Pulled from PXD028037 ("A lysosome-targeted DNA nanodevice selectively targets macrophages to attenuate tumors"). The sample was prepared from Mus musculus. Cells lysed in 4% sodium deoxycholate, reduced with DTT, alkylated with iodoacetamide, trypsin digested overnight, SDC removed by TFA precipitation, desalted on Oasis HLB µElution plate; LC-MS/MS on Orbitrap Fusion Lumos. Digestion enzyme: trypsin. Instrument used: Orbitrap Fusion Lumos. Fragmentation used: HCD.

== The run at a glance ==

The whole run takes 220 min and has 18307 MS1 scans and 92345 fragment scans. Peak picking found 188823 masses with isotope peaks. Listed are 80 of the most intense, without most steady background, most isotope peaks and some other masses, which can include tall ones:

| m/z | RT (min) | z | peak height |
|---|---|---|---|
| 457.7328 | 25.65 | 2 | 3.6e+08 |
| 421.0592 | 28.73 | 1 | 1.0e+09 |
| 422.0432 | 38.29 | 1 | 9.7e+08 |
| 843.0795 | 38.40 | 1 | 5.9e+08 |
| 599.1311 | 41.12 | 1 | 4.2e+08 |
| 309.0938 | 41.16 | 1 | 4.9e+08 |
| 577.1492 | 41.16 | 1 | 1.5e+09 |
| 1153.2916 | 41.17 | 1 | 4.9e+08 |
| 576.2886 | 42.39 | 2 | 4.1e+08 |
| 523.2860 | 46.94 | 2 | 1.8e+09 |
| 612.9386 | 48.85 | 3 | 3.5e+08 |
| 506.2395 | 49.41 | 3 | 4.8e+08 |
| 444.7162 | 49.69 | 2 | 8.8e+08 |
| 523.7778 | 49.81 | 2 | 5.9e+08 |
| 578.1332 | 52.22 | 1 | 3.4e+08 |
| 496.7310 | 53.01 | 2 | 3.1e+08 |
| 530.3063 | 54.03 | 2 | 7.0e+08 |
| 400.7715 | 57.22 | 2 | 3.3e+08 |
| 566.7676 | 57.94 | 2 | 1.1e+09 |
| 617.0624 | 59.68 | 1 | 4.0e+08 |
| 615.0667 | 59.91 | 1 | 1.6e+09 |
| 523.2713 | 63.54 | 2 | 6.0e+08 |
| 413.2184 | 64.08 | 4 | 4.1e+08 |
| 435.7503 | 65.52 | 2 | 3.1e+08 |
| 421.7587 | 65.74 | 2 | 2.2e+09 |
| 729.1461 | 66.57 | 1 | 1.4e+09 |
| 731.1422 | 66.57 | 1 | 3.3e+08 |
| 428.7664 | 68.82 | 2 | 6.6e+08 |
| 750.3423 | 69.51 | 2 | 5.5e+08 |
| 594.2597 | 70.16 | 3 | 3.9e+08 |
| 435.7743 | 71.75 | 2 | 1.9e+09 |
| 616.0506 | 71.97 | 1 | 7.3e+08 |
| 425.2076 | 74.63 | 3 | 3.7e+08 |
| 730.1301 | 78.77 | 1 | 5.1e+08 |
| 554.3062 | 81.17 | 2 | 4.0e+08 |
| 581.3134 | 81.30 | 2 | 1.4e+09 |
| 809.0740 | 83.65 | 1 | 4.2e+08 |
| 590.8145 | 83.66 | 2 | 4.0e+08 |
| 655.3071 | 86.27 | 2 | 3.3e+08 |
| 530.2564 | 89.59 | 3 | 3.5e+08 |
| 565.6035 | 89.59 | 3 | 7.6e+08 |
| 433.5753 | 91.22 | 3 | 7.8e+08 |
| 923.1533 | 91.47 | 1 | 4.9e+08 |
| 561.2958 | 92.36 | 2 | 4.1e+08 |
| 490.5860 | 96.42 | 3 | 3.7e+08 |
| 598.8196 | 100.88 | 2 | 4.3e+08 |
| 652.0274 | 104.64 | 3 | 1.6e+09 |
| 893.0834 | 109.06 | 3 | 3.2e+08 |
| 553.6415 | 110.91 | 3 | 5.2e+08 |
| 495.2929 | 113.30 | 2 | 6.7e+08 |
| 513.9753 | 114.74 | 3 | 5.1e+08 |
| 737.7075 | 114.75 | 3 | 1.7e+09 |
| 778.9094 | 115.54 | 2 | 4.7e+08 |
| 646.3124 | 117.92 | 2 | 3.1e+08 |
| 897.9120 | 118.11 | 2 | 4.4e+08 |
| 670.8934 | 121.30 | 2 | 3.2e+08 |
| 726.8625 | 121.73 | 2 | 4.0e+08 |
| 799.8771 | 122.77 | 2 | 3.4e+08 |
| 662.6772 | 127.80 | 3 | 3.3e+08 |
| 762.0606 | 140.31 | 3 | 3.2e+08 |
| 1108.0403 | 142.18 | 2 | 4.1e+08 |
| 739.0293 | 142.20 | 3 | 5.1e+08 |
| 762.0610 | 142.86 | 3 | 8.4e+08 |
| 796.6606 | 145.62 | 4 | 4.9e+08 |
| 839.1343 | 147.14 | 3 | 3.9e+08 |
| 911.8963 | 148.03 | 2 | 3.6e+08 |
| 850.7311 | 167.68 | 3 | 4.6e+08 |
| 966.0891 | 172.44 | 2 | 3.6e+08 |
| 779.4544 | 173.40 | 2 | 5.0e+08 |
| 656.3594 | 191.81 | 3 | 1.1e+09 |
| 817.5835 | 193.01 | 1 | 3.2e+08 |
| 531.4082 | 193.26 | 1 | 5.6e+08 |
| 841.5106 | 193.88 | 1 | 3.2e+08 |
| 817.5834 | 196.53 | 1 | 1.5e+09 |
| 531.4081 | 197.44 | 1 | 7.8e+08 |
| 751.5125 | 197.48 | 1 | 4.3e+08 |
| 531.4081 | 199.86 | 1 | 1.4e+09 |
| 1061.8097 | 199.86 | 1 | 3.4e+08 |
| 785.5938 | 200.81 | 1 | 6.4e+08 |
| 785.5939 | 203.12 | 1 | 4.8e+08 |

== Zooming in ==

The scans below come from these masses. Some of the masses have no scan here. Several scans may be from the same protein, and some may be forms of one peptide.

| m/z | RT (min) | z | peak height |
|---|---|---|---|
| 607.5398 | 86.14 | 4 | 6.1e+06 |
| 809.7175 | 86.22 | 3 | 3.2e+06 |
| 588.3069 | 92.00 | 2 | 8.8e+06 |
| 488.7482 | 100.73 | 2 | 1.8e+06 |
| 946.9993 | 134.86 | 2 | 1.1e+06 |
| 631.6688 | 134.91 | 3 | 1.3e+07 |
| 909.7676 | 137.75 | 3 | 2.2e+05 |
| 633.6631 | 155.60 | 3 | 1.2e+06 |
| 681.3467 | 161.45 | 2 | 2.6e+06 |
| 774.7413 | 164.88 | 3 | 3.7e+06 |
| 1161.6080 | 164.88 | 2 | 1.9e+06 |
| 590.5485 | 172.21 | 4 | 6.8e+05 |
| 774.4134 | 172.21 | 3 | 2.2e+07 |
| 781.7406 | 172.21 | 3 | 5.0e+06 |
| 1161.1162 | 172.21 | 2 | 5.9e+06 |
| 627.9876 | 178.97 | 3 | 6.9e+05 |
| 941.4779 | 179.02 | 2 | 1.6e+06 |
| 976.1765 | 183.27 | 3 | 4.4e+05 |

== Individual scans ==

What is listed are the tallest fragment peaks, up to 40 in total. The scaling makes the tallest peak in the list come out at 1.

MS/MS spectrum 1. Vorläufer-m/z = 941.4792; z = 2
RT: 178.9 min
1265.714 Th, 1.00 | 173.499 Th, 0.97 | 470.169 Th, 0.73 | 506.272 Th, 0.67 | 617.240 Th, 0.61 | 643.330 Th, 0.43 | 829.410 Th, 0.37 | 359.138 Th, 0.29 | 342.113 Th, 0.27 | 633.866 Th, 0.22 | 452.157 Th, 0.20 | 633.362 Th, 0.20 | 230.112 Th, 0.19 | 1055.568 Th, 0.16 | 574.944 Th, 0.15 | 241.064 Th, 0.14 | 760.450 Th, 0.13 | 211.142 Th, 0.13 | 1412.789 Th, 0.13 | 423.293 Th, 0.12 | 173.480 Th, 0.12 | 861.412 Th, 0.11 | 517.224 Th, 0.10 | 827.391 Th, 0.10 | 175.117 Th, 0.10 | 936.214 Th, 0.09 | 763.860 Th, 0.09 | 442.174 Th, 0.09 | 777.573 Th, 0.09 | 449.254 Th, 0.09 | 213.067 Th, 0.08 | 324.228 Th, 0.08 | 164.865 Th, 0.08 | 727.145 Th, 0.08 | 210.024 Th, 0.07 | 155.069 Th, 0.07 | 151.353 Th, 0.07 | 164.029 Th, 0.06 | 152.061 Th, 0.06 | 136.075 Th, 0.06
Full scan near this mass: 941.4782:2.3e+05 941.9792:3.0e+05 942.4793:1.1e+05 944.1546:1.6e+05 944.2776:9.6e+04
Candidates, best first:
1. C[+39.9949]PTQFPLILWHPYAR	75%
Peaks accounted for:
1265.714 Th, 1.00 y10 | 173.499 Th, 0.97 ? | 470.169 Th, 0.73 b4 | 506.272 Th, 0.67 y4 | 617.240 Th, 0.61 b5 | 643.330 Th, 0.43 y5 | 829.410 Th, 0.37 y6 | 359.138 Th, 0.29 ? | 342.113 Th, 0.27 b3 | 633.866 Th, 0.22 y10^2 13C | 452.157 Th, 0.20 b4-18 | 633.362 Th, 0.20 y10^2 | 230.112 Th, 0.19 int TQ | 1055.568 Th, 0.16 y8 | 574.944 Th, 0.15 ? | 241.064 Th, 0.14 b2 | 760.450 Th, 0.13 int PLILWH | 211.142 Th, 0.13 ? | 1412.789 Th, 0.13 y11 | 423.293 Th, 0.12 ? | 173.480 Th, 0.12 ? | 861.412 Th, 0.11 ? | 517.224 Th, 0.10 ? | 827.391 Th, 0.10 ? | 175.117 Th, 0.10 y1 | 936.214 Th, 0.09 ? | 763.860 Th, 0.09 ? | 442.174 Th, 0.09 a4 | 777.573 Th, 0.09 ? | 449.254 Th, 0.09 ? | 213.067 Th, 0.08 a2 | 324.228 Th, 0.08 int PLI | 164.865 Th, 0.08 ? | 727.145 Th, 0.08 ? | 210.024 Th, 0.07 ? | 155.069 Th, 0.07 ? | 151.353 Th, 0.07 ? | 164.029 Th, 0.06 ? | 152.061 Th, 0.06 ? | 136.075 Th, 0.06 Y immonium

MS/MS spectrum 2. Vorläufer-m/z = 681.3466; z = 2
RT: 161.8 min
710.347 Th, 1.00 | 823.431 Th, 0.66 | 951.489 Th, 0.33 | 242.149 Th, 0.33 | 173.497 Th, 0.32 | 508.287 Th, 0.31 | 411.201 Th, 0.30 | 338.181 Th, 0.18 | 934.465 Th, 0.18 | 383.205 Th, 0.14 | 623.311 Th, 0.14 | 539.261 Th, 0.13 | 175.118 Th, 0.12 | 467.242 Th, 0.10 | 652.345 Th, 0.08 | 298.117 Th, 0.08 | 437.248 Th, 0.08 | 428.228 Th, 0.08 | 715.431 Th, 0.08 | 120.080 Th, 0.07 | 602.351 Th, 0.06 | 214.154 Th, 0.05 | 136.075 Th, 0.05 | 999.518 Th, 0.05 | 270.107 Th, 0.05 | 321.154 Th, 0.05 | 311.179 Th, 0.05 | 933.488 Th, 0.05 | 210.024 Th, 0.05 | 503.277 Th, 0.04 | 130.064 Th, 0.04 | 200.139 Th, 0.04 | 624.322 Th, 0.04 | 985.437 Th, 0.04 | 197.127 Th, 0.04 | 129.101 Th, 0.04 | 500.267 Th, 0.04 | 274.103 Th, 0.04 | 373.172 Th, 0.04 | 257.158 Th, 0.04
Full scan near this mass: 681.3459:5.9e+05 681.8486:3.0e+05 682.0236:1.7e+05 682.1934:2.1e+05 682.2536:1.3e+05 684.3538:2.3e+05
Candidates, best first:
1. [-17.0265]-QWIQISDAVYR	99%
Peaks accounted for:
710.347 Th, 1.00 y6 | 823.431 Th, 0.66 y7 | 951.489 Th, 0.33 y8 | 242.149 Th, 0.33 int IQ | 173.497 Th, 0.32 ? | 508.287 Th, 0.31 y4 | 411.201 Th, 0.30 b3 | 338.181 Th, 0.18 y2 | 934.465 Th, 0.18 y8-17 | 383.205 Th, 0.14 a3 | 623.311 Th, 0.14 y5 | 539.261 Th, 0.13 b4 | 175.118 Th, 0.12 y1 | 467.242 Th, 0.10 y8-18^2 | 652.345 Th, 0.08 b5 | 298.117 Th, 0.08 b2 | 437.248 Th, 0.08 y3 | 428.228 Th, 0.08 int WIQ | 715.431 Th, 0.08 ? | 120.080 Th, 0.07 ? | 602.351 Th, 0.06 ? | 214.154 Th, 0.05 int IQ-28 | 136.075 Th, 0.05 Y immonium | 999.518 Th, 0.05 ? | 270.107 Th, 0.05 ? | 321.154 Th, 0.05 y2-17 | 311.179 Th, 0.05 ? | 933.488 Th, 0.05 y8-18 | 210.024 Th, 0.05 ? | 503.277 Th, 0.04 ? | 130.064 Th, 0.04 ? | 200.139 Th, 0.04 ? | 624.322 Th, 0.04 ? | 985.437 Th, 0.04 ? | 197.127 Th, 0.04 ? | 129.101 Th, 0.04 ? | 500.267 Th, 0.04 ? | 274.103 Th, 0.04 int SDA | 373.172 Th, 0.04 int SDAV | 257.158 Th, 0.04 ?

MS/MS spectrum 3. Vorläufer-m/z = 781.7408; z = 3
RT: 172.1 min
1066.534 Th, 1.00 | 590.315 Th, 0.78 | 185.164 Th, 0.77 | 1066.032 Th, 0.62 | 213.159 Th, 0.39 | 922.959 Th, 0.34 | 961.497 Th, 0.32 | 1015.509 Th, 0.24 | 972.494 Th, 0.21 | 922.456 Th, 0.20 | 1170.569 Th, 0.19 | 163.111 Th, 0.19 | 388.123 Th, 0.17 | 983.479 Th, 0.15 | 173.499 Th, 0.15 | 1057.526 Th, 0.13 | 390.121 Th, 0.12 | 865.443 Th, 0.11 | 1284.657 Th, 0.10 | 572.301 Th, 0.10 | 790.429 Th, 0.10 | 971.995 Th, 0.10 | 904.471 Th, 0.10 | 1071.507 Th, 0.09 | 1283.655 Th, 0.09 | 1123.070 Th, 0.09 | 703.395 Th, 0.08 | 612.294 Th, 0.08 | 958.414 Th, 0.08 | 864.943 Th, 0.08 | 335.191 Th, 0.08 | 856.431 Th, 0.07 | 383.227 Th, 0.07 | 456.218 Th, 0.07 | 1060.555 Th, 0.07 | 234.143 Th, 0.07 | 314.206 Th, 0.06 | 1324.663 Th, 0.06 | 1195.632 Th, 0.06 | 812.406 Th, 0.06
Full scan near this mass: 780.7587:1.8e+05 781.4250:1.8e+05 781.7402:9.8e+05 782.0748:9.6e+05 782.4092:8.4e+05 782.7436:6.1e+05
Candidates, best first:
1. VLTSVDQYLELVGNSLPGTTSK, carrying a sodium ion in place of a proton (+21.982 Da) at an undetermined site	90%
Peaks accounted for:
1066.534 Th, 1.00 y20^2 13C | 590.315 Th, 0.78 y6 | 185.164 Th, 0.77 a2 | 1066.032 Th, 0.62 y20^2 | 213.159 Th, 0.39 b2 | 922.959 Th, 0.34 y17^2 13C | 961.497 Th, 0.32 y10 | 1015.509 Th, 0.24 y19^2 | 972.494 Th, 0.21 y18^2 13C | 922.456 Th, 0.20 y17^2 | 1170.569 Th, 0.19 b10 | 163.111 Th, 0.19 ? | 388.123 Th, 0.17 ? | 983.479 Th, 0.15 ? | 173.499 Th, 0.15 ? | 1057.526 Th, 0.13 y20-17^2 | 390.121 Th, 0.12 ? | 865.443 Th, 0.11 y16^2 13C | 1284.657 Th, 0.10 b11 13C | 572.301 Th, 0.10 y6-18 | 790.429 Th, 0.10 y8 | 971.995 Th, 0.10 y18^2 | 904.471 Th, 0.10 y9 | 1071.507 Th, 0.09 ? | 1283.655 Th, 0.09 b11 | 1123.070 Th, 0.09 ? | 703.395 Th, 0.08 y7 | 612.294 Th, 0.08 ? | 958.414 Th, 0.08 ? | 864.943 Th, 0.08 y16^2 | 335.191 Th, 0.08 y3 | 856.431 Th, 0.07 y16-17^2 | 383.227 Th, 0.07 b4-18 | 456.218 Th, 0.07 ? | 1060.555 Th, 0.07 y11 | 234.143 Th, 0.07 y2 | 314.206 Th, 0.06 b3 | 1324.663 Th, 0.06 y13 | 1195.632 Th, 0.06 ? | 812.406 Th, 0.06 ?

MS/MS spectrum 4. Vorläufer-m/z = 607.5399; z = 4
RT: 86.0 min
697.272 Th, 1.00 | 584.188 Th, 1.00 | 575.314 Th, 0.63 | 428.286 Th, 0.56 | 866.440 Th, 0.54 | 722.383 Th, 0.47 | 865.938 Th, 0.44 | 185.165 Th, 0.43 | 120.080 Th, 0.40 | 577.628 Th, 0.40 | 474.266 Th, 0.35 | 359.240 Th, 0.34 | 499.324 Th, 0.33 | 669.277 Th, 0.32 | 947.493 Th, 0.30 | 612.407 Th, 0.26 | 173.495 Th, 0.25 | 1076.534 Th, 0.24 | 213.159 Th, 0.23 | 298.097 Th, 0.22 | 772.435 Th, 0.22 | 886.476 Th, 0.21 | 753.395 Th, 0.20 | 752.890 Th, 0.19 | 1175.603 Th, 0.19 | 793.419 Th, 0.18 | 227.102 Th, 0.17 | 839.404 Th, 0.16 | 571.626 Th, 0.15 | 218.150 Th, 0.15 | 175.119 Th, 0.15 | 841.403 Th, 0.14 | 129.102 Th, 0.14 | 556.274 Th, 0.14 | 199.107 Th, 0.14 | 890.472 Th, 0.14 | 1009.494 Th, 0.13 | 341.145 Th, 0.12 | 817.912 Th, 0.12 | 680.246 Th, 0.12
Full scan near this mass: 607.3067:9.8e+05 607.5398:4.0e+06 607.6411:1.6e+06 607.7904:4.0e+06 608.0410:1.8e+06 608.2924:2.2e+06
Candidates, best first:
1. HC[+57.0215]NN[+0.9840]GIPENSKVEGPAFTDAIR	80%
2. HC[+57.0215]N[+0.9840]NGIPENSKVEGPAFTDAIR	20%
Peaks accounted for (first sequence):
697.272 Th, 1.00 b6 | 584.188 Th, 1.00 b5 | 575.314 Th, 0.63 y5 | 428.286 Th, 0.56 ? | 866.440 Th, 0.54 y16^2 13C | 722.383 Th, 0.47 y6 | 865.938 Th, 0.44 y16^2 | 185.165 Th, 0.43 ? | 120.080 Th, 0.40 F immonium | 577.628 Th, 0.40 y16^3 | 474.266 Th, 0.35 y4 | 359.240 Th, 0.34 y3 | 499.324 Th, 0.33 ? | 669.277 Th, 0.32 a6 | 947.493 Th, 0.30 y9 | 612.407 Th, 0.26 ? | 173.495 Th, 0.25 ? | 1076.534 Th, 0.24 y10 | 213.159 Th, 0.23 ? | 298.097 Th, 0.22 b2 | 772.435 Th, 0.22 ? | 886.476 Th, 0.21 ? | 753.395 Th, 0.20 y14^2 13C | 752.890 Th, 0.19 y14^2 | 1175.603 Th, 0.19 y11 | 793.419 Th, 0.18 y7 | 227.102 Th, 0.17 int PE | 839.404 Th, 0.16 ? | 571.626 Th, 0.15 ? | 218.150 Th, 0.15 ? | 175.119 Th, 0.15 y1 | 841.403 Th, 0.14 ? | 129.102 Th, 0.14 ? | 556.274 Th, 0.14 int PENSK | 199.107 Th, 0.14 int PE-28 | 890.472 Th, 0.14 y8 | 1009.494 Th, 0.13 ? | 341.145 Th, 0.12 int PEN | 817.912 Th, 0.12 ? | 680.246 Th, 0.12 b6-17

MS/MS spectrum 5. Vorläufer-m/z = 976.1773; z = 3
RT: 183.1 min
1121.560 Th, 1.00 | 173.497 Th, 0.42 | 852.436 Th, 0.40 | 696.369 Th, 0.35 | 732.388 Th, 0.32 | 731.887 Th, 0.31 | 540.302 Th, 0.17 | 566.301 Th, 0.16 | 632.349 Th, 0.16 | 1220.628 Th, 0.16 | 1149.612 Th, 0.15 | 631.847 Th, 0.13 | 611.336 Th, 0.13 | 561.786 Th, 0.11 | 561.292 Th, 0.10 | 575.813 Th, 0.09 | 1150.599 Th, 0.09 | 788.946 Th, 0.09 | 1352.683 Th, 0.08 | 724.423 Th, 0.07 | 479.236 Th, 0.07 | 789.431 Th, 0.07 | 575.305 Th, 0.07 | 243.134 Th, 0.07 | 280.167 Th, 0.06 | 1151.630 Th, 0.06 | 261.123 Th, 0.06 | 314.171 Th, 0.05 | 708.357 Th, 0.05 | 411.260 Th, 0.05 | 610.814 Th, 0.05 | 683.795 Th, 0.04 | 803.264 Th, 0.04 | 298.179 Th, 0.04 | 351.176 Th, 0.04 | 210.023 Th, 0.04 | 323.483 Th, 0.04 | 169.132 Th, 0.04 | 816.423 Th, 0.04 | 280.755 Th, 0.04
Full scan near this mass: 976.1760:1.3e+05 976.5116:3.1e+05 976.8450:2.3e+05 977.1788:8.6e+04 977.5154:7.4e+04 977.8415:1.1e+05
Candidates, best first:
1. NHVQPYIPSILEALMVPTSQGFTEVR	90%
Peaks accounted for:
1121.560 Th, 1.00 y10 | 173.497 Th, 0.42 ? | 852.436 Th, 0.40 b7 | 696.369 Th, 0.35 b12^2 | 732.388 Th, 0.32 b13^2 13C | 731.887 Th, 0.31 b13^2 | 540.302 Th, 0.17 int PSILE | 566.301 Th, 0.16 b10-18^2 | 632.349 Th, 0.16 b11^2 13C | 1220.628 Th, 0.16 y11 | 1149.612 Th, 0.15 b10 | 631.847 Th, 0.13 b11^2 | 611.336 Th, 0.13 int PSILEA | 561.786 Th, 0.11 ? | 561.292 Th, 0.10 ? | 575.813 Th, 0.09 ? | 1150.599 Th, 0.09 ? | 788.946 Th, 0.09 ? | 1352.683 Th, 0.08 ? | 724.423 Th, 0.07 ? | 479.236 Th, 0.07 b4 | 789.431 Th, 0.07 ? | 575.305 Th, 0.07 b10^2 | 243.134 Th, 0.07 int LE | 280.167 Th, 0.06 ? | 1151.630 Th, 0.06 ? | 261.123 Th, 0.06 int PY | 314.171 Th, 0.05 int LEA | 708.357 Th, 0.05 y6 | 411.260 Th, 0.05 int IPSI | 610.814 Th, 0.05 y11^2 | 683.795 Th, 0.04 ? | 803.264 Th, 0.04 ? | 298.179 Th, 0.04 ? | 351.176 Th, 0.04 b3 | 210.023 Th, 0.04 ? | 323.483 Th, 0.04 ? | 169.132 Th, 0.04 ? | 816.423 Th, 0.04 ? | 280.755 Th, 0.04 ?

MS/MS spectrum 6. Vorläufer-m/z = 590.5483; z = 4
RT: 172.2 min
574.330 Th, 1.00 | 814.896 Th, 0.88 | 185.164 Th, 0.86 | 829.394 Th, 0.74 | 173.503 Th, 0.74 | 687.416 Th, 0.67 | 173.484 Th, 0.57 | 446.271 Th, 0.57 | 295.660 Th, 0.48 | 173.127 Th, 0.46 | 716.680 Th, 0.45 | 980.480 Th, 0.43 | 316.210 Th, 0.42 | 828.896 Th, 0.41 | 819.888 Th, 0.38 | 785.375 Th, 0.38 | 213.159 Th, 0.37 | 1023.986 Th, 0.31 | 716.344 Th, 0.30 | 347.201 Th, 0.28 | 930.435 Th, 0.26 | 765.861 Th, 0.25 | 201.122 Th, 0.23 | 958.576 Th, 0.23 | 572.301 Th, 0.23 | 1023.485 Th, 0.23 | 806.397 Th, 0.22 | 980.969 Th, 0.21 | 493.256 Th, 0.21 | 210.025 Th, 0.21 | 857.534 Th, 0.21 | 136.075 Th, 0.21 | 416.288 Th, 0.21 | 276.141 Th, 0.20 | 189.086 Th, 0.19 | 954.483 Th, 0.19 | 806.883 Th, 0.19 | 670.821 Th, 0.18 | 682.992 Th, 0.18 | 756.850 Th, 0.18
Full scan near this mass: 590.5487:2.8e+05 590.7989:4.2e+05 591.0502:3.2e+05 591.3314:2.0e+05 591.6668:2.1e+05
Candidates, best first:
1. VLTSVDQYLELVGNSLPGTTSK plus a calcium ion in place of two protons (+37.947 Da), site not determined	40%
Peaks accounted for:
574.330 Th, 1.00 ? | 814.896 Th, 0.88 ? | 185.164 Th, 0.86 a2 | 829.394 Th, 0.74 ? | 173.503 Th, 0.74 ? | 687.416 Th, 0.67 ? | 173.484 Th, 0.57 ? | 446.271 Th, 0.57 ? | 295.660 Th, 0.48 y6^2 | 173.127 Th, 0.46 ? | 716.680 Th, 0.45 ? | 980.480 Th, 0.43 ? | 316.210 Th, 0.42 ? | 828.896 Th, 0.41 ? | 819.888 Th, 0.38 ? | 785.375 Th, 0.38 ? | 213.159 Th, 0.37 b2 | 1023.986 Th, 0.31 y19^2 13C | 716.344 Th, 0.30 ? | 347.201 Th, 0.28 ? | 930.435 Th, 0.26 y17^2 | 765.861 Th, 0.25 ? | 201.122 Th, 0.23 ? | 958.576 Th, 0.23 ? | 572.301 Th, 0.23 y6-18 | 1023.485 Th, 0.23 y19^2 | 806.397 Th, 0.22 ? | 980.969 Th, 0.21 ? | 493.256 Th, 0.21 y5 | 210.025 Th, 0.21 ? | 857.534 Th, 0.21 ? | 136.075 Th, 0.21 Y immonium | 416.288 Th, 0.21 ? | 276.141 Th, 0.20 ? | 189.086 Th, 0.19 ? | 954.483 Th, 0.19 ? | 806.883 Th, 0.19 ? | 670.821 Th, 0.18 y13^2 | 682.992 Th, 0.18 ? | 756.850 Th, 0.18 ?

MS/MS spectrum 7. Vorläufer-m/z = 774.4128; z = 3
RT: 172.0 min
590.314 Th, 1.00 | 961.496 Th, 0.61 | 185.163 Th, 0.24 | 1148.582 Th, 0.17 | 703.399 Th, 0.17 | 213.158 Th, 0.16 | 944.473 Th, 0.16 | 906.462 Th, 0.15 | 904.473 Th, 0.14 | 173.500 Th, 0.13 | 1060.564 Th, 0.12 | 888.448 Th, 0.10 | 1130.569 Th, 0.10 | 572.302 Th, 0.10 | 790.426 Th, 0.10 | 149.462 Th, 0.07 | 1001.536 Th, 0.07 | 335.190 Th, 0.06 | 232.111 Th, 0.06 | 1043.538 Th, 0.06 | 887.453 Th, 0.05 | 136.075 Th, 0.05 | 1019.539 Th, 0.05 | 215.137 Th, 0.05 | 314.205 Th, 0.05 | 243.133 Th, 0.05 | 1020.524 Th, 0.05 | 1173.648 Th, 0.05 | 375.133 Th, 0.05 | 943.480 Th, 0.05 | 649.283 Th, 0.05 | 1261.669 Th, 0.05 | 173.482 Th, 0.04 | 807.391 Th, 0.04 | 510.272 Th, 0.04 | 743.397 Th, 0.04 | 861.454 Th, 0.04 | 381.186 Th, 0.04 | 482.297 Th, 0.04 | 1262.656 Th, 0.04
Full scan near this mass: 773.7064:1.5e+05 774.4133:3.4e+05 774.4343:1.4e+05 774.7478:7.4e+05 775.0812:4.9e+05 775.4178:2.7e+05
Relative to scan 3, this peptide measures about 21.98 Da lighter. The peaks in common include that scan's b3, y3, y6, y7, y8, y9, y10 and y11. Moved by the same mass: scan 3's b10 to 1148.582, b11 to 1261.669.
Candidates, best first:
1. VLTSVDQYLELVGNSLPGTTSK	99%
Peaks accounted for:
590.314 Th, 1.00 y6 | 961.496 Th, 0.61 y10 | 185.163 Th, 0.24 a2 | 1148.582 Th, 0.17 b10 | 703.399 Th, 0.17 y7 | 213.158 Th, 0.16 b2 | 944.473 Th, 0.16 y10-17 | 906.462 Th, 0.15 b8 | 904.473 Th, 0.14 y9 | 173.500 Th, 0.13 ? | 1060.564 Th, 0.12 y11 | 888.448 Th, 0.10 b8-18 | 1130.569 Th, 0.10 b10-18 | 572.302 Th, 0.10 y6-18 | 790.426 Th, 0.10 y8 | 149.462 Th, 0.07 ? | 1001.536 Th, 0.07 b9-18 | 335.190 Th, 0.06 y3 | 232.111 Th, 0.06 ? | 1043.538 Th, 0.06 y11-17 | 887.453 Th, 0.05 y9-17 | 136.075 Th, 0.05 Y immonium | 1019.539 Th, 0.05 b9 | 215.137 Th, 0.05 int LT | 314.205 Th, 0.05 b3 | 243.133 Th, 0.05 int LE | 1020.524 Th, 0.05 ? | 1173.648 Th, 0.05 y12 | 375.133 Th, 0.05 ? | 943.480 Th, 0.05 y10-18 | 649.283 Th, 0.05 ? | 1261.669 Th, 0.05 b11 | 173.482 Th, 0.04 ? | 807.391 Th, 0.04 ? | 510.272 Th, 0.04 ? | 743.397 Th, 0.04 b7 | 861.454 Th, 0.04 ? | 381.186 Th, 0.04 ? | 482.297 Th, 0.04 b5-18 | 1262.656 Th, 0.04 ?

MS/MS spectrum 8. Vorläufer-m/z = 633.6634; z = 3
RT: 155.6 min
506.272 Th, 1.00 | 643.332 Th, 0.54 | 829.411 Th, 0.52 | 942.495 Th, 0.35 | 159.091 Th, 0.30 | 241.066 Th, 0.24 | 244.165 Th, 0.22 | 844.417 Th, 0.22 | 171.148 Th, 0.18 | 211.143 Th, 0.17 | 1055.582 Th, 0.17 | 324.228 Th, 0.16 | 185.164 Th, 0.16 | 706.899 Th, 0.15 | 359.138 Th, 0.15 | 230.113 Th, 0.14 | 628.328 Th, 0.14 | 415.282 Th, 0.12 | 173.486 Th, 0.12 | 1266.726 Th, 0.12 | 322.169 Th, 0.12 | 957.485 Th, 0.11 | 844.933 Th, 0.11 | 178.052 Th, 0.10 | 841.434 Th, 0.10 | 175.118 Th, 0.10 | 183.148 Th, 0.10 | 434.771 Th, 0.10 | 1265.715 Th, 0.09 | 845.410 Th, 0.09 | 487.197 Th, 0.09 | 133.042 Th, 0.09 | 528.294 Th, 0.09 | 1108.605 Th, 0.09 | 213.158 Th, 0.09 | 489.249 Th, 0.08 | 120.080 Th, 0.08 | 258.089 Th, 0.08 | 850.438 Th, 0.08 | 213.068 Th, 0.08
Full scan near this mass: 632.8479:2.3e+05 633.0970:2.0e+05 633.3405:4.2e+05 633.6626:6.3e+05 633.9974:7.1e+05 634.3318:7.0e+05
Candidates, best first:
1. C[+57.0215]PTQFPLILWHPYAR	99%
Peaks accounted for:
506.272 Th, 1.00 y4 | 643.332 Th, 0.54 y5 | 829.411 Th, 0.52 y6 | 942.495 Th, 0.35 y7 | 159.091 Th, 0.30 W immonium | 241.066 Th, 0.24 ? | 244.165 Th, 0.22 ? | 844.417 Th, 0.22 ? | 171.148 Th, 0.18 ? | 211.143 Th, 0.17 int PL | 1055.582 Th, 0.17 y8 | 324.228 Th, 0.16 int PLI | 185.164 Th, 0.16 ? | 706.899 Th, 0.15 y11^2 | 359.138 Th, 0.15 b3 | 230.113 Th, 0.14 int TQ | 628.328 Th, 0.14 ? | 415.282 Th, 0.12 ? | 173.486 Th, 0.12 ? | 1266.726 Th, 0.12 y10 13C | 322.169 Th, 0.12 y5^2 | 957.485 Th, 0.11 b8 | 844.933 Th, 0.11 ? | 178.052 Th, 0.10 ? | 841.434 Th, 0.10 ? | 175.118 Th, 0.10 y1 | 183.148 Th, 0.10 int PL-28 | 434.771 Th, 0.10 ? | 1265.715 Th, 0.09 y10 | 845.410 Th, 0.09 ? | 487.197 Th, 0.09 b4 | 133.042 Th, 0.09 a1 | 528.294 Th, 0.09 y8^2 | 1108.605 Th, 0.09 ? | 213.158 Th, 0.09 ? | 489.249 Th, 0.08 y4-17 | 120.080 Th, 0.08 F immonium | 258.089 Th, 0.08 b2 | 850.438 Th, 0.08 ? | 213.068 Th, 0.08 ?

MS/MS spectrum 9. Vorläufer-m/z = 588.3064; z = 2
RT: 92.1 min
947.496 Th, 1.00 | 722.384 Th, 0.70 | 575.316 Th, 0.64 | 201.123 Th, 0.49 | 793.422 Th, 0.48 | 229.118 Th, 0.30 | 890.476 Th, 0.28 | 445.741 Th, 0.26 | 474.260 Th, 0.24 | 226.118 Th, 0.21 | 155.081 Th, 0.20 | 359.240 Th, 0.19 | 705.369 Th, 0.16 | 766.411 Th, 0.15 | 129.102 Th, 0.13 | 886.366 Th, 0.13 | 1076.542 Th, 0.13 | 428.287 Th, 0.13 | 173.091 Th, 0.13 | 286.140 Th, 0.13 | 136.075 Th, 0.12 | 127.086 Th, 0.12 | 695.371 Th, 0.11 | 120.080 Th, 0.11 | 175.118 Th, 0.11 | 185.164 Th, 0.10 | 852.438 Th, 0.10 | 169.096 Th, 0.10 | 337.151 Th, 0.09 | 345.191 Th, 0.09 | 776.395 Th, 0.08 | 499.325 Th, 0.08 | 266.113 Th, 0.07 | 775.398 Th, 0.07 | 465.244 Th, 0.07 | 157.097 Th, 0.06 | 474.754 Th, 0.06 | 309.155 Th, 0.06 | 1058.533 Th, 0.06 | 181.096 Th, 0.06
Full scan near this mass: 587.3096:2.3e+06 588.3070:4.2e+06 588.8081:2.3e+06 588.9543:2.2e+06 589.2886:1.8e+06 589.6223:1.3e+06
Candidates, best first:
1. VEGPAFTDAIR	99%
Peaks accounted for:
947.496 Th, 1.00 y9 | 722.384 Th, 0.70 y6 | 575.316 Th, 0.64 y5 | 201.123 Th, 0.49 a2 | 793.422 Th, 0.48 y7 | 229.118 Th, 0.30 b2 | 890.476 Th, 0.28 y8 | 445.741 Th, 0.26 y8^2 | 474.260 Th, 0.24 ? | 226.118 Th, 0.21 int GPA | 155.081 Th, 0.20 int GP | 359.240 Th, 0.19 y3 | 705.369 Th, 0.16 ? | 766.411 Th, 0.15 ? | 129.102 Th, 0.13 ? | 886.366 Th, 0.13 ? | 1076.542 Th, 0.13 y10 | 428.287 Th, 0.13 ? | 173.091 Th, 0.13 ? | 286.140 Th, 0.13 b3 | 136.075 Th, 0.12 ? | 127.086 Th, 0.12 int GP-28 | 695.371 Th, 0.11 ? | 120.080 Th, 0.11 F immonium | 175.118 Th, 0.11 y1 | 185.164 Th, 0.10 ? | 852.438 Th, 0.10 ? | 169.096 Th, 0.10 int PA | 337.151 Th, 0.09 ? | 345.191 Th, 0.09 ? | 776.395 Th, 0.08 y7-17 | 499.325 Th, 0.08 ? | 266.113 Th, 0.07 ? | 775.398 Th, 0.07 ? | 465.244 Th, 0.07 y9-18^2 | 157.097 Th, 0.06 ? | 474.754 Th, 0.06 ? | 309.155 Th, 0.06 ? | 1058.533 Th, 0.06 y10-18 | 181.096 Th, 0.06 ?

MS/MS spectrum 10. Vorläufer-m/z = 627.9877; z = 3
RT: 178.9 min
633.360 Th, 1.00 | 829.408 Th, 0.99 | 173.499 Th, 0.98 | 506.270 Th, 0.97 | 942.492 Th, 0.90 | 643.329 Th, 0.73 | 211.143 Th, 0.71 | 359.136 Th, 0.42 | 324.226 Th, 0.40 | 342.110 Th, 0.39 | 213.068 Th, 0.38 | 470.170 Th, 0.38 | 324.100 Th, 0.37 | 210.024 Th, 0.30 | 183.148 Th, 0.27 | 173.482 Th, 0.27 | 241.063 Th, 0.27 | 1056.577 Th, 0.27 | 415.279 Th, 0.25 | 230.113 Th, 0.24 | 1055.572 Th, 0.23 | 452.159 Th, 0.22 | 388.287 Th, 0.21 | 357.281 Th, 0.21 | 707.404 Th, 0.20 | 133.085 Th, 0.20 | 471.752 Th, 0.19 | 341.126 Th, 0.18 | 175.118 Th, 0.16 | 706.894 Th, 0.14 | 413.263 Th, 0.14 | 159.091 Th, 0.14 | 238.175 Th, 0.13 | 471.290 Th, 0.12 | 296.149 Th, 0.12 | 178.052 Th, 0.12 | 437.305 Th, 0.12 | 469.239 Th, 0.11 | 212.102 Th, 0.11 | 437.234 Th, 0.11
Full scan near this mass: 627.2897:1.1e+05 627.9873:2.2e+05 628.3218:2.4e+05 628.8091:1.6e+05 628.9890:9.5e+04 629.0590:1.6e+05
Relative to scan 8, the neutral mass is about 17.03 Da lighter. Recurring here: scan 8's y1, y4, y5, y6, y7, y8 and y11^2. Moved by the same mass: scan 8's b2 to 241.063, b3 to 342.110, b4 to 470.170.
Candidates, best first:
1. C[+39.9949]PTQFPLILWHPYAR	75%
Peaks accounted for:
633.360 Th, 1.00 y10^2 | 829.408 Th, 0.99 y6 | 173.499 Th, 0.98 ? | 506.270 Th, 0.97 y4 | 942.492 Th, 0.90 y7 | 643.329 Th, 0.73 y5 | 211.143 Th, 0.71 int PL | 359.136 Th, 0.42 ? | 324.226 Th, 0.40 int PLI | 342.110 Th, 0.39 b3 | 213.068 Th, 0.38 a2 | 470.170 Th, 0.38 b4 | 324.100 Th, 0.37 b3-18 | 210.024 Th, 0.30 ? | 183.148 Th, 0.27 int PL-28 | 173.482 Th, 0.27 ? | 241.063 Th, 0.27 b2 | 1056.577 Th, 0.27 y8 13C | 415.279 Th, 0.25 ? | 230.113 Th, 0.24 int TQ | 1055.572 Th, 0.23 y8 | 452.159 Th, 0.22 b4-18 | 388.287 Th, 0.21 ? | 357.281 Th, 0.21 ? | 707.404 Th, 0.20 ? | 133.085 Th, 0.20 ? | 471.752 Th, 0.19 y7^2 | 341.126 Th, 0.18 ? | 175.118 Th, 0.16 y1 | 706.894 Th, 0.14 y11^2 | 413.263 Th, 0.14 ? | 159.091 Th, 0.14 W immonium | 238.175 Th, 0.13 ? | 471.290 Th, 0.12 ? | 296.149 Th, 0.12 ? | 178.052 Th, 0.12 ? | 437.305 Th, 0.12 ? | 469.239 Th, 0.11 ? | 212.102 Th, 0.11 int TQ-18 | 437.234 Th, 0.11 ?

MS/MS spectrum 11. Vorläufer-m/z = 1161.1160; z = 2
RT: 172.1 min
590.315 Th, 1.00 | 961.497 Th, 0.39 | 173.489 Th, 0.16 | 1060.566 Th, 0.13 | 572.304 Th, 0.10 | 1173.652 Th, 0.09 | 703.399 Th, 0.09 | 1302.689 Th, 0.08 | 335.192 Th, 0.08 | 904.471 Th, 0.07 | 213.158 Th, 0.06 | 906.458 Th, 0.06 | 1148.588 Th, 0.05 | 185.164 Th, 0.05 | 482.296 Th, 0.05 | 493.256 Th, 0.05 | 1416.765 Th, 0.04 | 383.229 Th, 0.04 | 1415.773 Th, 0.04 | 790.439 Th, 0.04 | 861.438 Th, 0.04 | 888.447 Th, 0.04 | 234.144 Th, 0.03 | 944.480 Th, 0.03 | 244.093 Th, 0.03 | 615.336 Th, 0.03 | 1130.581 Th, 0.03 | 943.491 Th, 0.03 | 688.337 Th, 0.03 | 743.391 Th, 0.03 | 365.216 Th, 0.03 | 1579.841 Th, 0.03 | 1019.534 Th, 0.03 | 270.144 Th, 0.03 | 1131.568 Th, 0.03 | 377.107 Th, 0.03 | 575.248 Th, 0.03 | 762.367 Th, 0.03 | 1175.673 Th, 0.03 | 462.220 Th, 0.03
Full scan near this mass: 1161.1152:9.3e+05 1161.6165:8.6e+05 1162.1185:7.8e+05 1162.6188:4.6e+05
Same neutral mass as scan 7, at another charge and at about the same time. The peaks in common include scan 7's y3, y6, y7, y8, y9, y10, y11 and y12.
Candidates, best first:
1. VLTSVDQYLELVGNSLPGTTSK	99%
Peaks accounted for:
590.315 Th, 1.00 y6 | 961.497 Th, 0.39 y10 | 173.489 Th, 0.16 ? | 1060.566 Th, 0.13 y11 | 572.304 Th, 0.10 y6-18 | 1173.652 Th, 0.09 y12 | 703.399 Th, 0.09 y7 | 1302.689 Th, 0.08 y13 | 335.192 Th, 0.08 y3 | 904.471 Th, 0.07 y9 | 213.158 Th, 0.06 b2 | 906.458 Th, 0.06 b8 | 1148.588 Th, 0.05 b10 | 185.164 Th, 0.05 a2 | 482.296 Th, 0.05 b5-18 | 493.256 Th, 0.05 y5 | 1416.765 Th, 0.04 y14 13C | 383.229 Th, 0.04 b4-18 | 1415.773 Th, 0.04 y14 | 790.439 Th, 0.04 y8 | 861.438 Th, 0.04 ? | 888.447 Th, 0.04 b8-18 | 234.144 Th, 0.03 y2 | 944.480 Th, 0.03 y10-17 | 244.093 Th, 0.03 int DQ | 615.336 Th, 0.03 b6 | 1130.581 Th, 0.03 b10-18 | 943.491 Th, 0.03 y10-18 | 688.337 Th, 0.03 ? | 743.391 Th, 0.03 b7 | 365.216 Th, 0.03 ? | 1579.841 Th, 0.03 ? | 1019.534 Th, 0.03 b9 | 270.144 Th, 0.03 ? | 1131.568 Th, 0.03 b10-17 | 377.107 Th, 0.03 ? | 575.248 Th, 0.03 ? | 762.367 Th, 0.03 ? | 1175.673 Th, 0.03 ? | 462.220 Th, 0.03 ?

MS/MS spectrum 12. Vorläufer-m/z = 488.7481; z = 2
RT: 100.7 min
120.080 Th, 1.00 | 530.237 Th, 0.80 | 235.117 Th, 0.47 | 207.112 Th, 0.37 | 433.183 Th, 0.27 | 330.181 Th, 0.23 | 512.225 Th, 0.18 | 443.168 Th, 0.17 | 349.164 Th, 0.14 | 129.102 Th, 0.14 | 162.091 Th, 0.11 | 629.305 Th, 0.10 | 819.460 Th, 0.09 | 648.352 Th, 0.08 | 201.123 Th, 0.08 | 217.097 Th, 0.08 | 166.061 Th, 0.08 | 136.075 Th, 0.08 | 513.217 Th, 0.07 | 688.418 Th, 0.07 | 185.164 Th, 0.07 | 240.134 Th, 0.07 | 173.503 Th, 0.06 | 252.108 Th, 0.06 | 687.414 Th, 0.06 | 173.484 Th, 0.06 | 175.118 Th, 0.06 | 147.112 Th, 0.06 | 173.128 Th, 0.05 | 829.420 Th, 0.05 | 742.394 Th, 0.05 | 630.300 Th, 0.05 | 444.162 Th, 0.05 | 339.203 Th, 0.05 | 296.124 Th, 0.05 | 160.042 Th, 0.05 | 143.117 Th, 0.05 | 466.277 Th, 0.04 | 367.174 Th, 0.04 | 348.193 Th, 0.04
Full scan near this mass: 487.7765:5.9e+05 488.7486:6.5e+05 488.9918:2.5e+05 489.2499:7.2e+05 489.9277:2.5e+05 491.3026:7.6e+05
Candidates, best first:
1. FSLVPHNY	99%
Peaks accounted for:
120.080 Th, 1.00 F immonium | 530.237 Th, 0.80 y4 | 235.117 Th, 0.47 int PH | 207.112 Th, 0.37 a2 | 433.183 Th, 0.27 y3 | 330.181 Th, 0.23 b3-18 | 512.225 Th, 0.18 y4-18 | 443.168 Th, 0.17 ? | 349.164 Th, 0.14 int PHN | 129.102 Th, 0.14 ? | 162.091 Th, 0.11 ? | 629.305 Th, 0.10 y5 | 819.460 Th, 0.09 ? | 648.352 Th, 0.08 ? | 201.123 Th, 0.08 int SL | 217.097 Th, 0.08 b2-18 | 166.061 Th, 0.08 ? | 136.075 Th, 0.08 Y immonium | 513.217 Th, 0.07 ? | 688.418 Th, 0.07 ? | 185.164 Th, 0.07 ? | 240.134 Th, 0.07 ? | 173.503 Th, 0.06 ? | 252.108 Th, 0.06 int HN | 687.414 Th, 0.06 ? | 173.484 Th, 0.06 ? | 175.118 Th, 0.06 ? | 147.112 Th, 0.06 ? | 173.128 Th, 0.05 int SL-28 | 829.420 Th, 0.05 y7 | 742.394 Th, 0.05 y6 | 630.300 Th, 0.05 ? | 444.162 Th, 0.05 ? | 339.203 Th, 0.05 ? | 296.124 Th, 0.05 y2 | 160.042 Th, 0.05 ? | 143.117 Th, 0.05 ? | 466.277 Th, 0.04 ? | 367.174 Th, 0.04 ? | 348.193 Th, 0.04 b3

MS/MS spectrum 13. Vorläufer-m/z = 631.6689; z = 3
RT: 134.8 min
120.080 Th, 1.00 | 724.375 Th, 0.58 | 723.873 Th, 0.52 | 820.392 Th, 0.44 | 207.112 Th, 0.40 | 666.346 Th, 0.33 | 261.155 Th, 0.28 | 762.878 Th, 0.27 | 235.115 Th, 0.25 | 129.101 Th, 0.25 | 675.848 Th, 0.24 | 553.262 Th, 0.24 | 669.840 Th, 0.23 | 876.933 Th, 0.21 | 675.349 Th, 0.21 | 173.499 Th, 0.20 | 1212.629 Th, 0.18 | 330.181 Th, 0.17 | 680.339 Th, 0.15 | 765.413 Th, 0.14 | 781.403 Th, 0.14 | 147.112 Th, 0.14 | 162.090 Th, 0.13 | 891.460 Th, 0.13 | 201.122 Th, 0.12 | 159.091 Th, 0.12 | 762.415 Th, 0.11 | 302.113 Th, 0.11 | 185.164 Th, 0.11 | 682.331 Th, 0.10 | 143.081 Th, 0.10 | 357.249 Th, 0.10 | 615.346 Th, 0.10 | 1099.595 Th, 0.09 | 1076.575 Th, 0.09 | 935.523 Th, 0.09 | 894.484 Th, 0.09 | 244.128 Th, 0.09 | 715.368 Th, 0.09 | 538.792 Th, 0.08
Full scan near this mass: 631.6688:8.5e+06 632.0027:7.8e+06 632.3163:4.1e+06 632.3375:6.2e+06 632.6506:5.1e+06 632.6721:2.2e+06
Candidates, best first:
1. FSLVPHNYGLVLYENK	99%
Peaks accounted for:
120.080 Th, 1.00 F immonium | 724.375 Th, 0.58 y12^2 13C | 723.873 Th, 0.52 y12^2 | 820.392 Th, 0.44 ? | 207.112 Th, 0.40 a2 | 666.346 Th, 0.33 y5 | 261.155 Th, 0.28 y2 | 762.878 Th, 0.27 ? | 235.115 Th, 0.25 ? | 129.101 Th, 0.25 y1-18 | 675.848 Th, 0.24 y11^2 13C | 553.262 Th, 0.24 y4 | 669.840 Th, 0.23 ? | 876.933 Th, 0.21 ? | 675.349 Th, 0.21 y11^2 | 173.499 Th, 0.20 ? | 1212.629 Th, 0.18 y10 | 330.181 Th, 0.17 b3-18 | 680.339 Th, 0.15 ? | 765.413 Th, 0.14 y6 | 781.403 Th, 0.14 ? | 147.112 Th, 0.14 y1 | 162.090 Th, 0.13 ? | 891.460 Th, 0.13 ? | 201.122 Th, 0.12 int SL | 159.091 Th, 0.12 ? | 762.415 Th, 0.11 ? | 302.113 Th, 0.11 ? | 185.164 Th, 0.11 ? | 682.331 Th, 0.10 int PHNYGL | 143.081 Th, 0.10 ? | 357.249 Th, 0.10 ? | 615.346 Th, 0.10 ? | 1099.595 Th, 0.09 ? | 1076.575 Th, 0.09 ? | 935.523 Th, 0.09 y8 | 894.484 Th, 0.09 ? | 244.128 Th, 0.09 y2-17 | 715.368 Th, 0.09 y12-17^2 | 538.792 Th, 0.08 ?
Likely co-fragmented peptide: AAIDWFDGKEFSGNPIK (3+), giving b2 143.081, y3 357.249, y6 615.346, y7 762.415, y8 891.460, y10 1076.575

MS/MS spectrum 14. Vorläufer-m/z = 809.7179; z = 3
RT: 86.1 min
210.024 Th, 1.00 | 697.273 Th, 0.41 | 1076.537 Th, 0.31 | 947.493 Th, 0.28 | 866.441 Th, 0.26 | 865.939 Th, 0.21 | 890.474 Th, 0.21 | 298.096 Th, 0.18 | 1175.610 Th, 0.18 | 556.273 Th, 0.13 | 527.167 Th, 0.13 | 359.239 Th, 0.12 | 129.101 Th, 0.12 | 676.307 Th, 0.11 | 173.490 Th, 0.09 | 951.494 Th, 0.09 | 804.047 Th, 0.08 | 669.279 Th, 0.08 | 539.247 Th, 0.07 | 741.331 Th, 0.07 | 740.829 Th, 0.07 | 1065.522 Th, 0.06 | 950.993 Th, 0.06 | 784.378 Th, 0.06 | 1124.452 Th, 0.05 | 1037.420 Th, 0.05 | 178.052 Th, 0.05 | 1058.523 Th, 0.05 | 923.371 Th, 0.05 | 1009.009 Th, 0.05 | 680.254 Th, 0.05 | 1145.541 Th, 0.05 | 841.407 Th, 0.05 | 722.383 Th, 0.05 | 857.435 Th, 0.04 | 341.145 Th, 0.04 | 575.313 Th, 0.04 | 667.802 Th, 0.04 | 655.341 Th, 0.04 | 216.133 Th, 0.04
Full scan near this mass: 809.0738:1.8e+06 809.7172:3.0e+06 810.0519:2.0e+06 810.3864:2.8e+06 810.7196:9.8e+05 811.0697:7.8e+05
Compared with scan 9, the neutral mass is about 1251.53 Da heavier. Recurring here: scan 9's y3, y5, y6, y8, y9 and y10.
Candidates, best first:
1. HC[+57.0215]NN[+0.9840]GIPENSKVEGPAFTDAIR	95%
2. HC[+57.0215]N[+0.9840]NGIPENSKVEGPAFTDAIR	5%
Peaks accounted for (first sequence):
210.024 Th, 1.00 ? | 697.273 Th, 0.41 b6 | 1076.537 Th, 0.31 y10 | 947.493 Th, 0.28 y9 | 866.441 Th, 0.26 y16^2 13C | 865.939 Th, 0.21 y16^2 | 890.474 Th, 0.21 y8 | 298.096 Th, 0.18 b2 | 1175.610 Th, 0.18 y11 | 556.273 Th, 0.13 int PENSK | 527.167 Th, 0.13 b4 | 359.239 Th, 0.12 y3 | 129.101 Th, 0.12 ? | 676.307 Th, 0.11 b12^2 | 173.490 Th, 0.09 ? | 951.494 Th, 0.09 y18^2 13C | 804.047 Th, 0.08 p-17^3 | 669.279 Th, 0.08 a6 | 539.247 Th, 0.07 ? | 741.331 Th, 0.07 b13^2 13C | 740.829 Th, 0.07 b13^2 | 1065.522 Th, 0.06 y20^2 | 950.993 Th, 0.06 y18^2 | 784.378 Th, 0.06 ? | 1124.452 Th, 0.05 b10 | 1037.420 Th, 0.05 b9 | 178.052 Th, 0.05 ? | 1058.523 Th, 0.05 y10-18 | 923.371 Th, 0.05 b8 | 1009.009 Th, 0.05 ? | 680.254 Th, 0.05 b6-17 | 1145.541 Th, 0.05 y21^2 | 841.407 Th, 0.05 ? | 722.383 Th, 0.05 y6 | 857.435 Th, 0.04 y16-17^2 | 341.145 Th, 0.04 int PEN | 575.313 Th, 0.04 y5 | 667.802 Th, 0.04 ? | 655.341 Th, 0.04 int PENSKV | 216.133 Th, 0.04 int SK

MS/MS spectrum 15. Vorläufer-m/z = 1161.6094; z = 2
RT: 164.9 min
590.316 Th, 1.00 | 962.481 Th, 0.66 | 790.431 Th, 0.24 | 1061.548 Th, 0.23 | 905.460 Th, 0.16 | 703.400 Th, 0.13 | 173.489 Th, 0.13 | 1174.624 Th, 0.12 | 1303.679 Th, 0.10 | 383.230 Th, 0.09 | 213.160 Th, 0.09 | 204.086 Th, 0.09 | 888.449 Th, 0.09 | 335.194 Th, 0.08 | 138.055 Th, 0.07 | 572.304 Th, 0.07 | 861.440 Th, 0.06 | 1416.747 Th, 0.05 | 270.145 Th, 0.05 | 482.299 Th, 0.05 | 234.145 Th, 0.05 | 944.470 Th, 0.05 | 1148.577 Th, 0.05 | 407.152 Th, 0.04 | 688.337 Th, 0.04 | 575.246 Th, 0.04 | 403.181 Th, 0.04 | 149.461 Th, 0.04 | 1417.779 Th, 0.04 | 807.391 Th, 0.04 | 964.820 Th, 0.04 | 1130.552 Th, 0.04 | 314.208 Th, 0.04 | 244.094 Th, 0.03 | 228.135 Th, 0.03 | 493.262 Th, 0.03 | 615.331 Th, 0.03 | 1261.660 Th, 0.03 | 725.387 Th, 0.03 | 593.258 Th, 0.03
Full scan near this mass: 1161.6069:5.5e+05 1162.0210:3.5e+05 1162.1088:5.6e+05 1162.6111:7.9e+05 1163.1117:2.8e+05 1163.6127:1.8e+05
Relative to scan 11, this peptide measures about 0.99 Da heavier. Shared peaks include scan 11's b6, b10, y2, y3, y5, y6, y7 and y8. Moved by the same mass: scan 11's y9 to 905.460, y10 to 962.481, y11 to 1061.548, y12 to 1174.624, y13 to 1303.679.
Candidates, best first:
1. VLTSVDQYLELVGN[+0.9840]SLPGTTSK	99%
Peaks accounted for:
590.316 Th, 1.00 y6 | 962.481 Th, 0.66 y10 | 790.431 Th, 0.24 y8 | 1061.548 Th, 0.23 y11 | 905.460 Th, 0.16 y9 | 703.400 Th, 0.13 y7 | 173.489 Th, 0.13 ? | 1174.624 Th, 0.12 y12 | 1303.679 Th, 0.10 y13 | 383.230 Th, 0.09 b4-18 | 213.160 Th, 0.09 b2 | 204.086 Th, 0.09 ? | 888.449 Th, 0.09 b8-18 | 335.194 Th, 0.08 y3 | 138.055 Th, 0.07 ? | 572.304 Th, 0.07 y6-18 | 861.440 Th, 0.06 ? | 1416.747 Th, 0.05 y14 | 270.145 Th, 0.05 ? | 482.299 Th, 0.05 b5-18 | 234.145 Th, 0.05 y2 | 944.470 Th, 0.05 y10-18 | 1148.577 Th, 0.05 b10 | 407.152 Th, 0.04 ? | 688.337 Th, 0.04 ? | 575.246 Th, 0.04 ? | 403.181 Th, 0.04 int TSVD | 149.461 Th, 0.04 ? | 1417.779 Th, 0.04 ? | 807.391 Th, 0.04 ? | 964.820 Th, 0.04 ? | 1130.552 Th, 0.04 ? | 314.208 Th, 0.04 b3 | 244.094 Th, 0.03 int DQ | 228.135 Th, 0.03 ? | 493.262 Th, 0.03 y5 | 615.331 Th, 0.03 b6 | 1261.660 Th, 0.03 b11 | 725.387 Th, 0.03 b7-18 | 593.258 Th, 0.03 ?

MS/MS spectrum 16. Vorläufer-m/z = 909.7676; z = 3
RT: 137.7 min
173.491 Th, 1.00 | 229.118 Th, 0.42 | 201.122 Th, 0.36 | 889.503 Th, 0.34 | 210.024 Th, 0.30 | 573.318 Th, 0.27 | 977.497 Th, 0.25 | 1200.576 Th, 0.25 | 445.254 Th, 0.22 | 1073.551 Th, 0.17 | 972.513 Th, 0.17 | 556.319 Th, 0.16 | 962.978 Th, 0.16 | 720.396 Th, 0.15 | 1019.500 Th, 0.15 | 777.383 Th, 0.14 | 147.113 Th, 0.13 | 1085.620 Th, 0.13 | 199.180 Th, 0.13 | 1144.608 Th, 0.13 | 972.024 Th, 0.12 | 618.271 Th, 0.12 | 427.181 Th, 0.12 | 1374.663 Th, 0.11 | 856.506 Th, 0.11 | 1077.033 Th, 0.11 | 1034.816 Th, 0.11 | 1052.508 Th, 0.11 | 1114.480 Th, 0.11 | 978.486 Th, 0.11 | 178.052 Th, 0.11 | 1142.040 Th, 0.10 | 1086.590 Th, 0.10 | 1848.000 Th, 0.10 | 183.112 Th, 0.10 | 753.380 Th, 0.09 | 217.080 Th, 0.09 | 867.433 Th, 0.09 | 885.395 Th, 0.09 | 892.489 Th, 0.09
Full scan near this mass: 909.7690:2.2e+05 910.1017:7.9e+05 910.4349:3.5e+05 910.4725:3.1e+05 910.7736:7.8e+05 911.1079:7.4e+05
Candidates, best first:
1. EVTDMNLNVINEGGIDKLGEYM[+15.9949]EK	90%
Peaks accounted for:
173.491 Th, 1.00 ? | 229.118 Th, 0.42 b2 | 201.122 Th, 0.36 a2 | 889.503 Th, 0.34 ? | 210.024 Th, 0.30 ? | 573.318 Th, 0.27 ? | 977.497 Th, 0.25 ? | 1200.576 Th, 0.25 ? | 445.254 Th, 0.22 ? | 1073.551 Th, 0.17 ? | 972.513 Th, 0.17 ? | 556.319 Th, 0.16 ? | 962.978 Th, 0.16 y17^2 | 720.396 Th, 0.15 ? | 1019.500 Th, 0.15 y18^2 | 777.383 Th, 0.14 ? | 147.113 Th, 0.13 y1 | 1085.620 Th, 0.13 ? | 199.180 Th, 0.13 ? | 1144.608 Th, 0.13 ? | 972.024 Th, 0.12 ? | 618.271 Th, 0.12 ? | 427.181 Th, 0.12 b4-18 | 1374.663 Th, 0.11 ? | 856.506 Th, 0.11 ? | 1077.033 Th, 0.11 ? | 1034.816 Th, 0.11 ? | 1052.508 Th, 0.11 ? | 1114.480 Th, 0.11 ? | 978.486 Th, 0.11 b18^2 | 178.052 Th, 0.11 ? | 1142.040 Th, 0.10 y20^2 | 1086.590 Th, 0.10 ? | 1848.000 Th, 0.10 ? | 183.112 Th, 0.10 ? | 753.380 Th, 0.09 ? | 217.080 Th, 0.09 ? | 867.433 Th, 0.09 ? | 885.395 Th, 0.09 y7 | 892.489 Th, 0.09 ?

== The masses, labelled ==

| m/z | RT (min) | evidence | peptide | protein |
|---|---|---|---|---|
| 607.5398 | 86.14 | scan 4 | HC[+57.0215]NN[+0.9840]GIPENSKVEGPAFTDAIR (site uncertain) | Niban2 |
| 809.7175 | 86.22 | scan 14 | HC[+57.0215]NN[+0.9840]GIPENSKVEGPAFTDAIR (site uncertain) | Niban2 |
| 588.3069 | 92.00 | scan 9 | VEGPAFTDAIR | Niban2 |
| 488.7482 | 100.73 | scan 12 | FSLVPHNY | Niban2 |
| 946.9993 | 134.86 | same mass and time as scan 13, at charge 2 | FSLVPHNYGLVLYENK | Niban2 |
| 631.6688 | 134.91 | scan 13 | FSLVPHNYGLVLYENK | Niban2 |
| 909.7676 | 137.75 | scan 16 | EVTDMNLNVINEGGIDKLGEYM[+15.9949]EK | Niban2 |
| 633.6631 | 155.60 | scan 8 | C[+57.0215]PTQFPLILWHPYAR | Niban2 |
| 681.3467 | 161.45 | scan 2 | [-17.0265]-QWIQISDAVYR | Niban2 |
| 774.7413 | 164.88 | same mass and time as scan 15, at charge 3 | VLTSVDQYLELVGN[+0.9840]SLPGTTSK | Niban2 |
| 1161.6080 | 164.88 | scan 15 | VLTSVDQYLELVGN[+0.9840]SLPGTTSK | Niban2 |
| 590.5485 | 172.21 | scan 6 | VLTSVDQYLELVGNSLPGTTSK, carrying a calcium ion in place of two protons (+37.947 Da) at an undetermined site (only a guess) | Niban2, if the peptide is right |
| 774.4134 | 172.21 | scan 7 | VLTSVDQYLELVGNSLPGTTSK | Niban2 |
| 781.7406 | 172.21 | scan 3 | VLTSVDQYLELVGNSLPGTTSK + a sodium ion in place of a proton (+21.982 Da) (site open) | Niban2 |
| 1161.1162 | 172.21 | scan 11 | VLTSVDQYLELVGNSLPGTTSK | Niban2 |
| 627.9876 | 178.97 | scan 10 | C[+39.9949]PTQFPLILWHPYAR (uncertain) | Niban2, if the peptide is right |
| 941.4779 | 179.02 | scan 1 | C[+39.9949]PTQFPLILWHPYAR (uncertain) | Niban2, if the peptide is right |
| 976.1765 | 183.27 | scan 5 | NHVQPYIPSILEALMVPTSQGFTEVR | Niban2 |

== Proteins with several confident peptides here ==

- Scans 2, 3, 4, 5, 7, 8, 9, 11, 12, 13, 14, 15 and 16: 9 peptides of Protein Niban 2 (Niban2, Q8R1F1). These scans cover residues 89-104, 124-145, 154-168, 193-214, 267-277, 337-362 and 368-391 of its 749 residues. Scans 1, 6 and 10 may belong here too.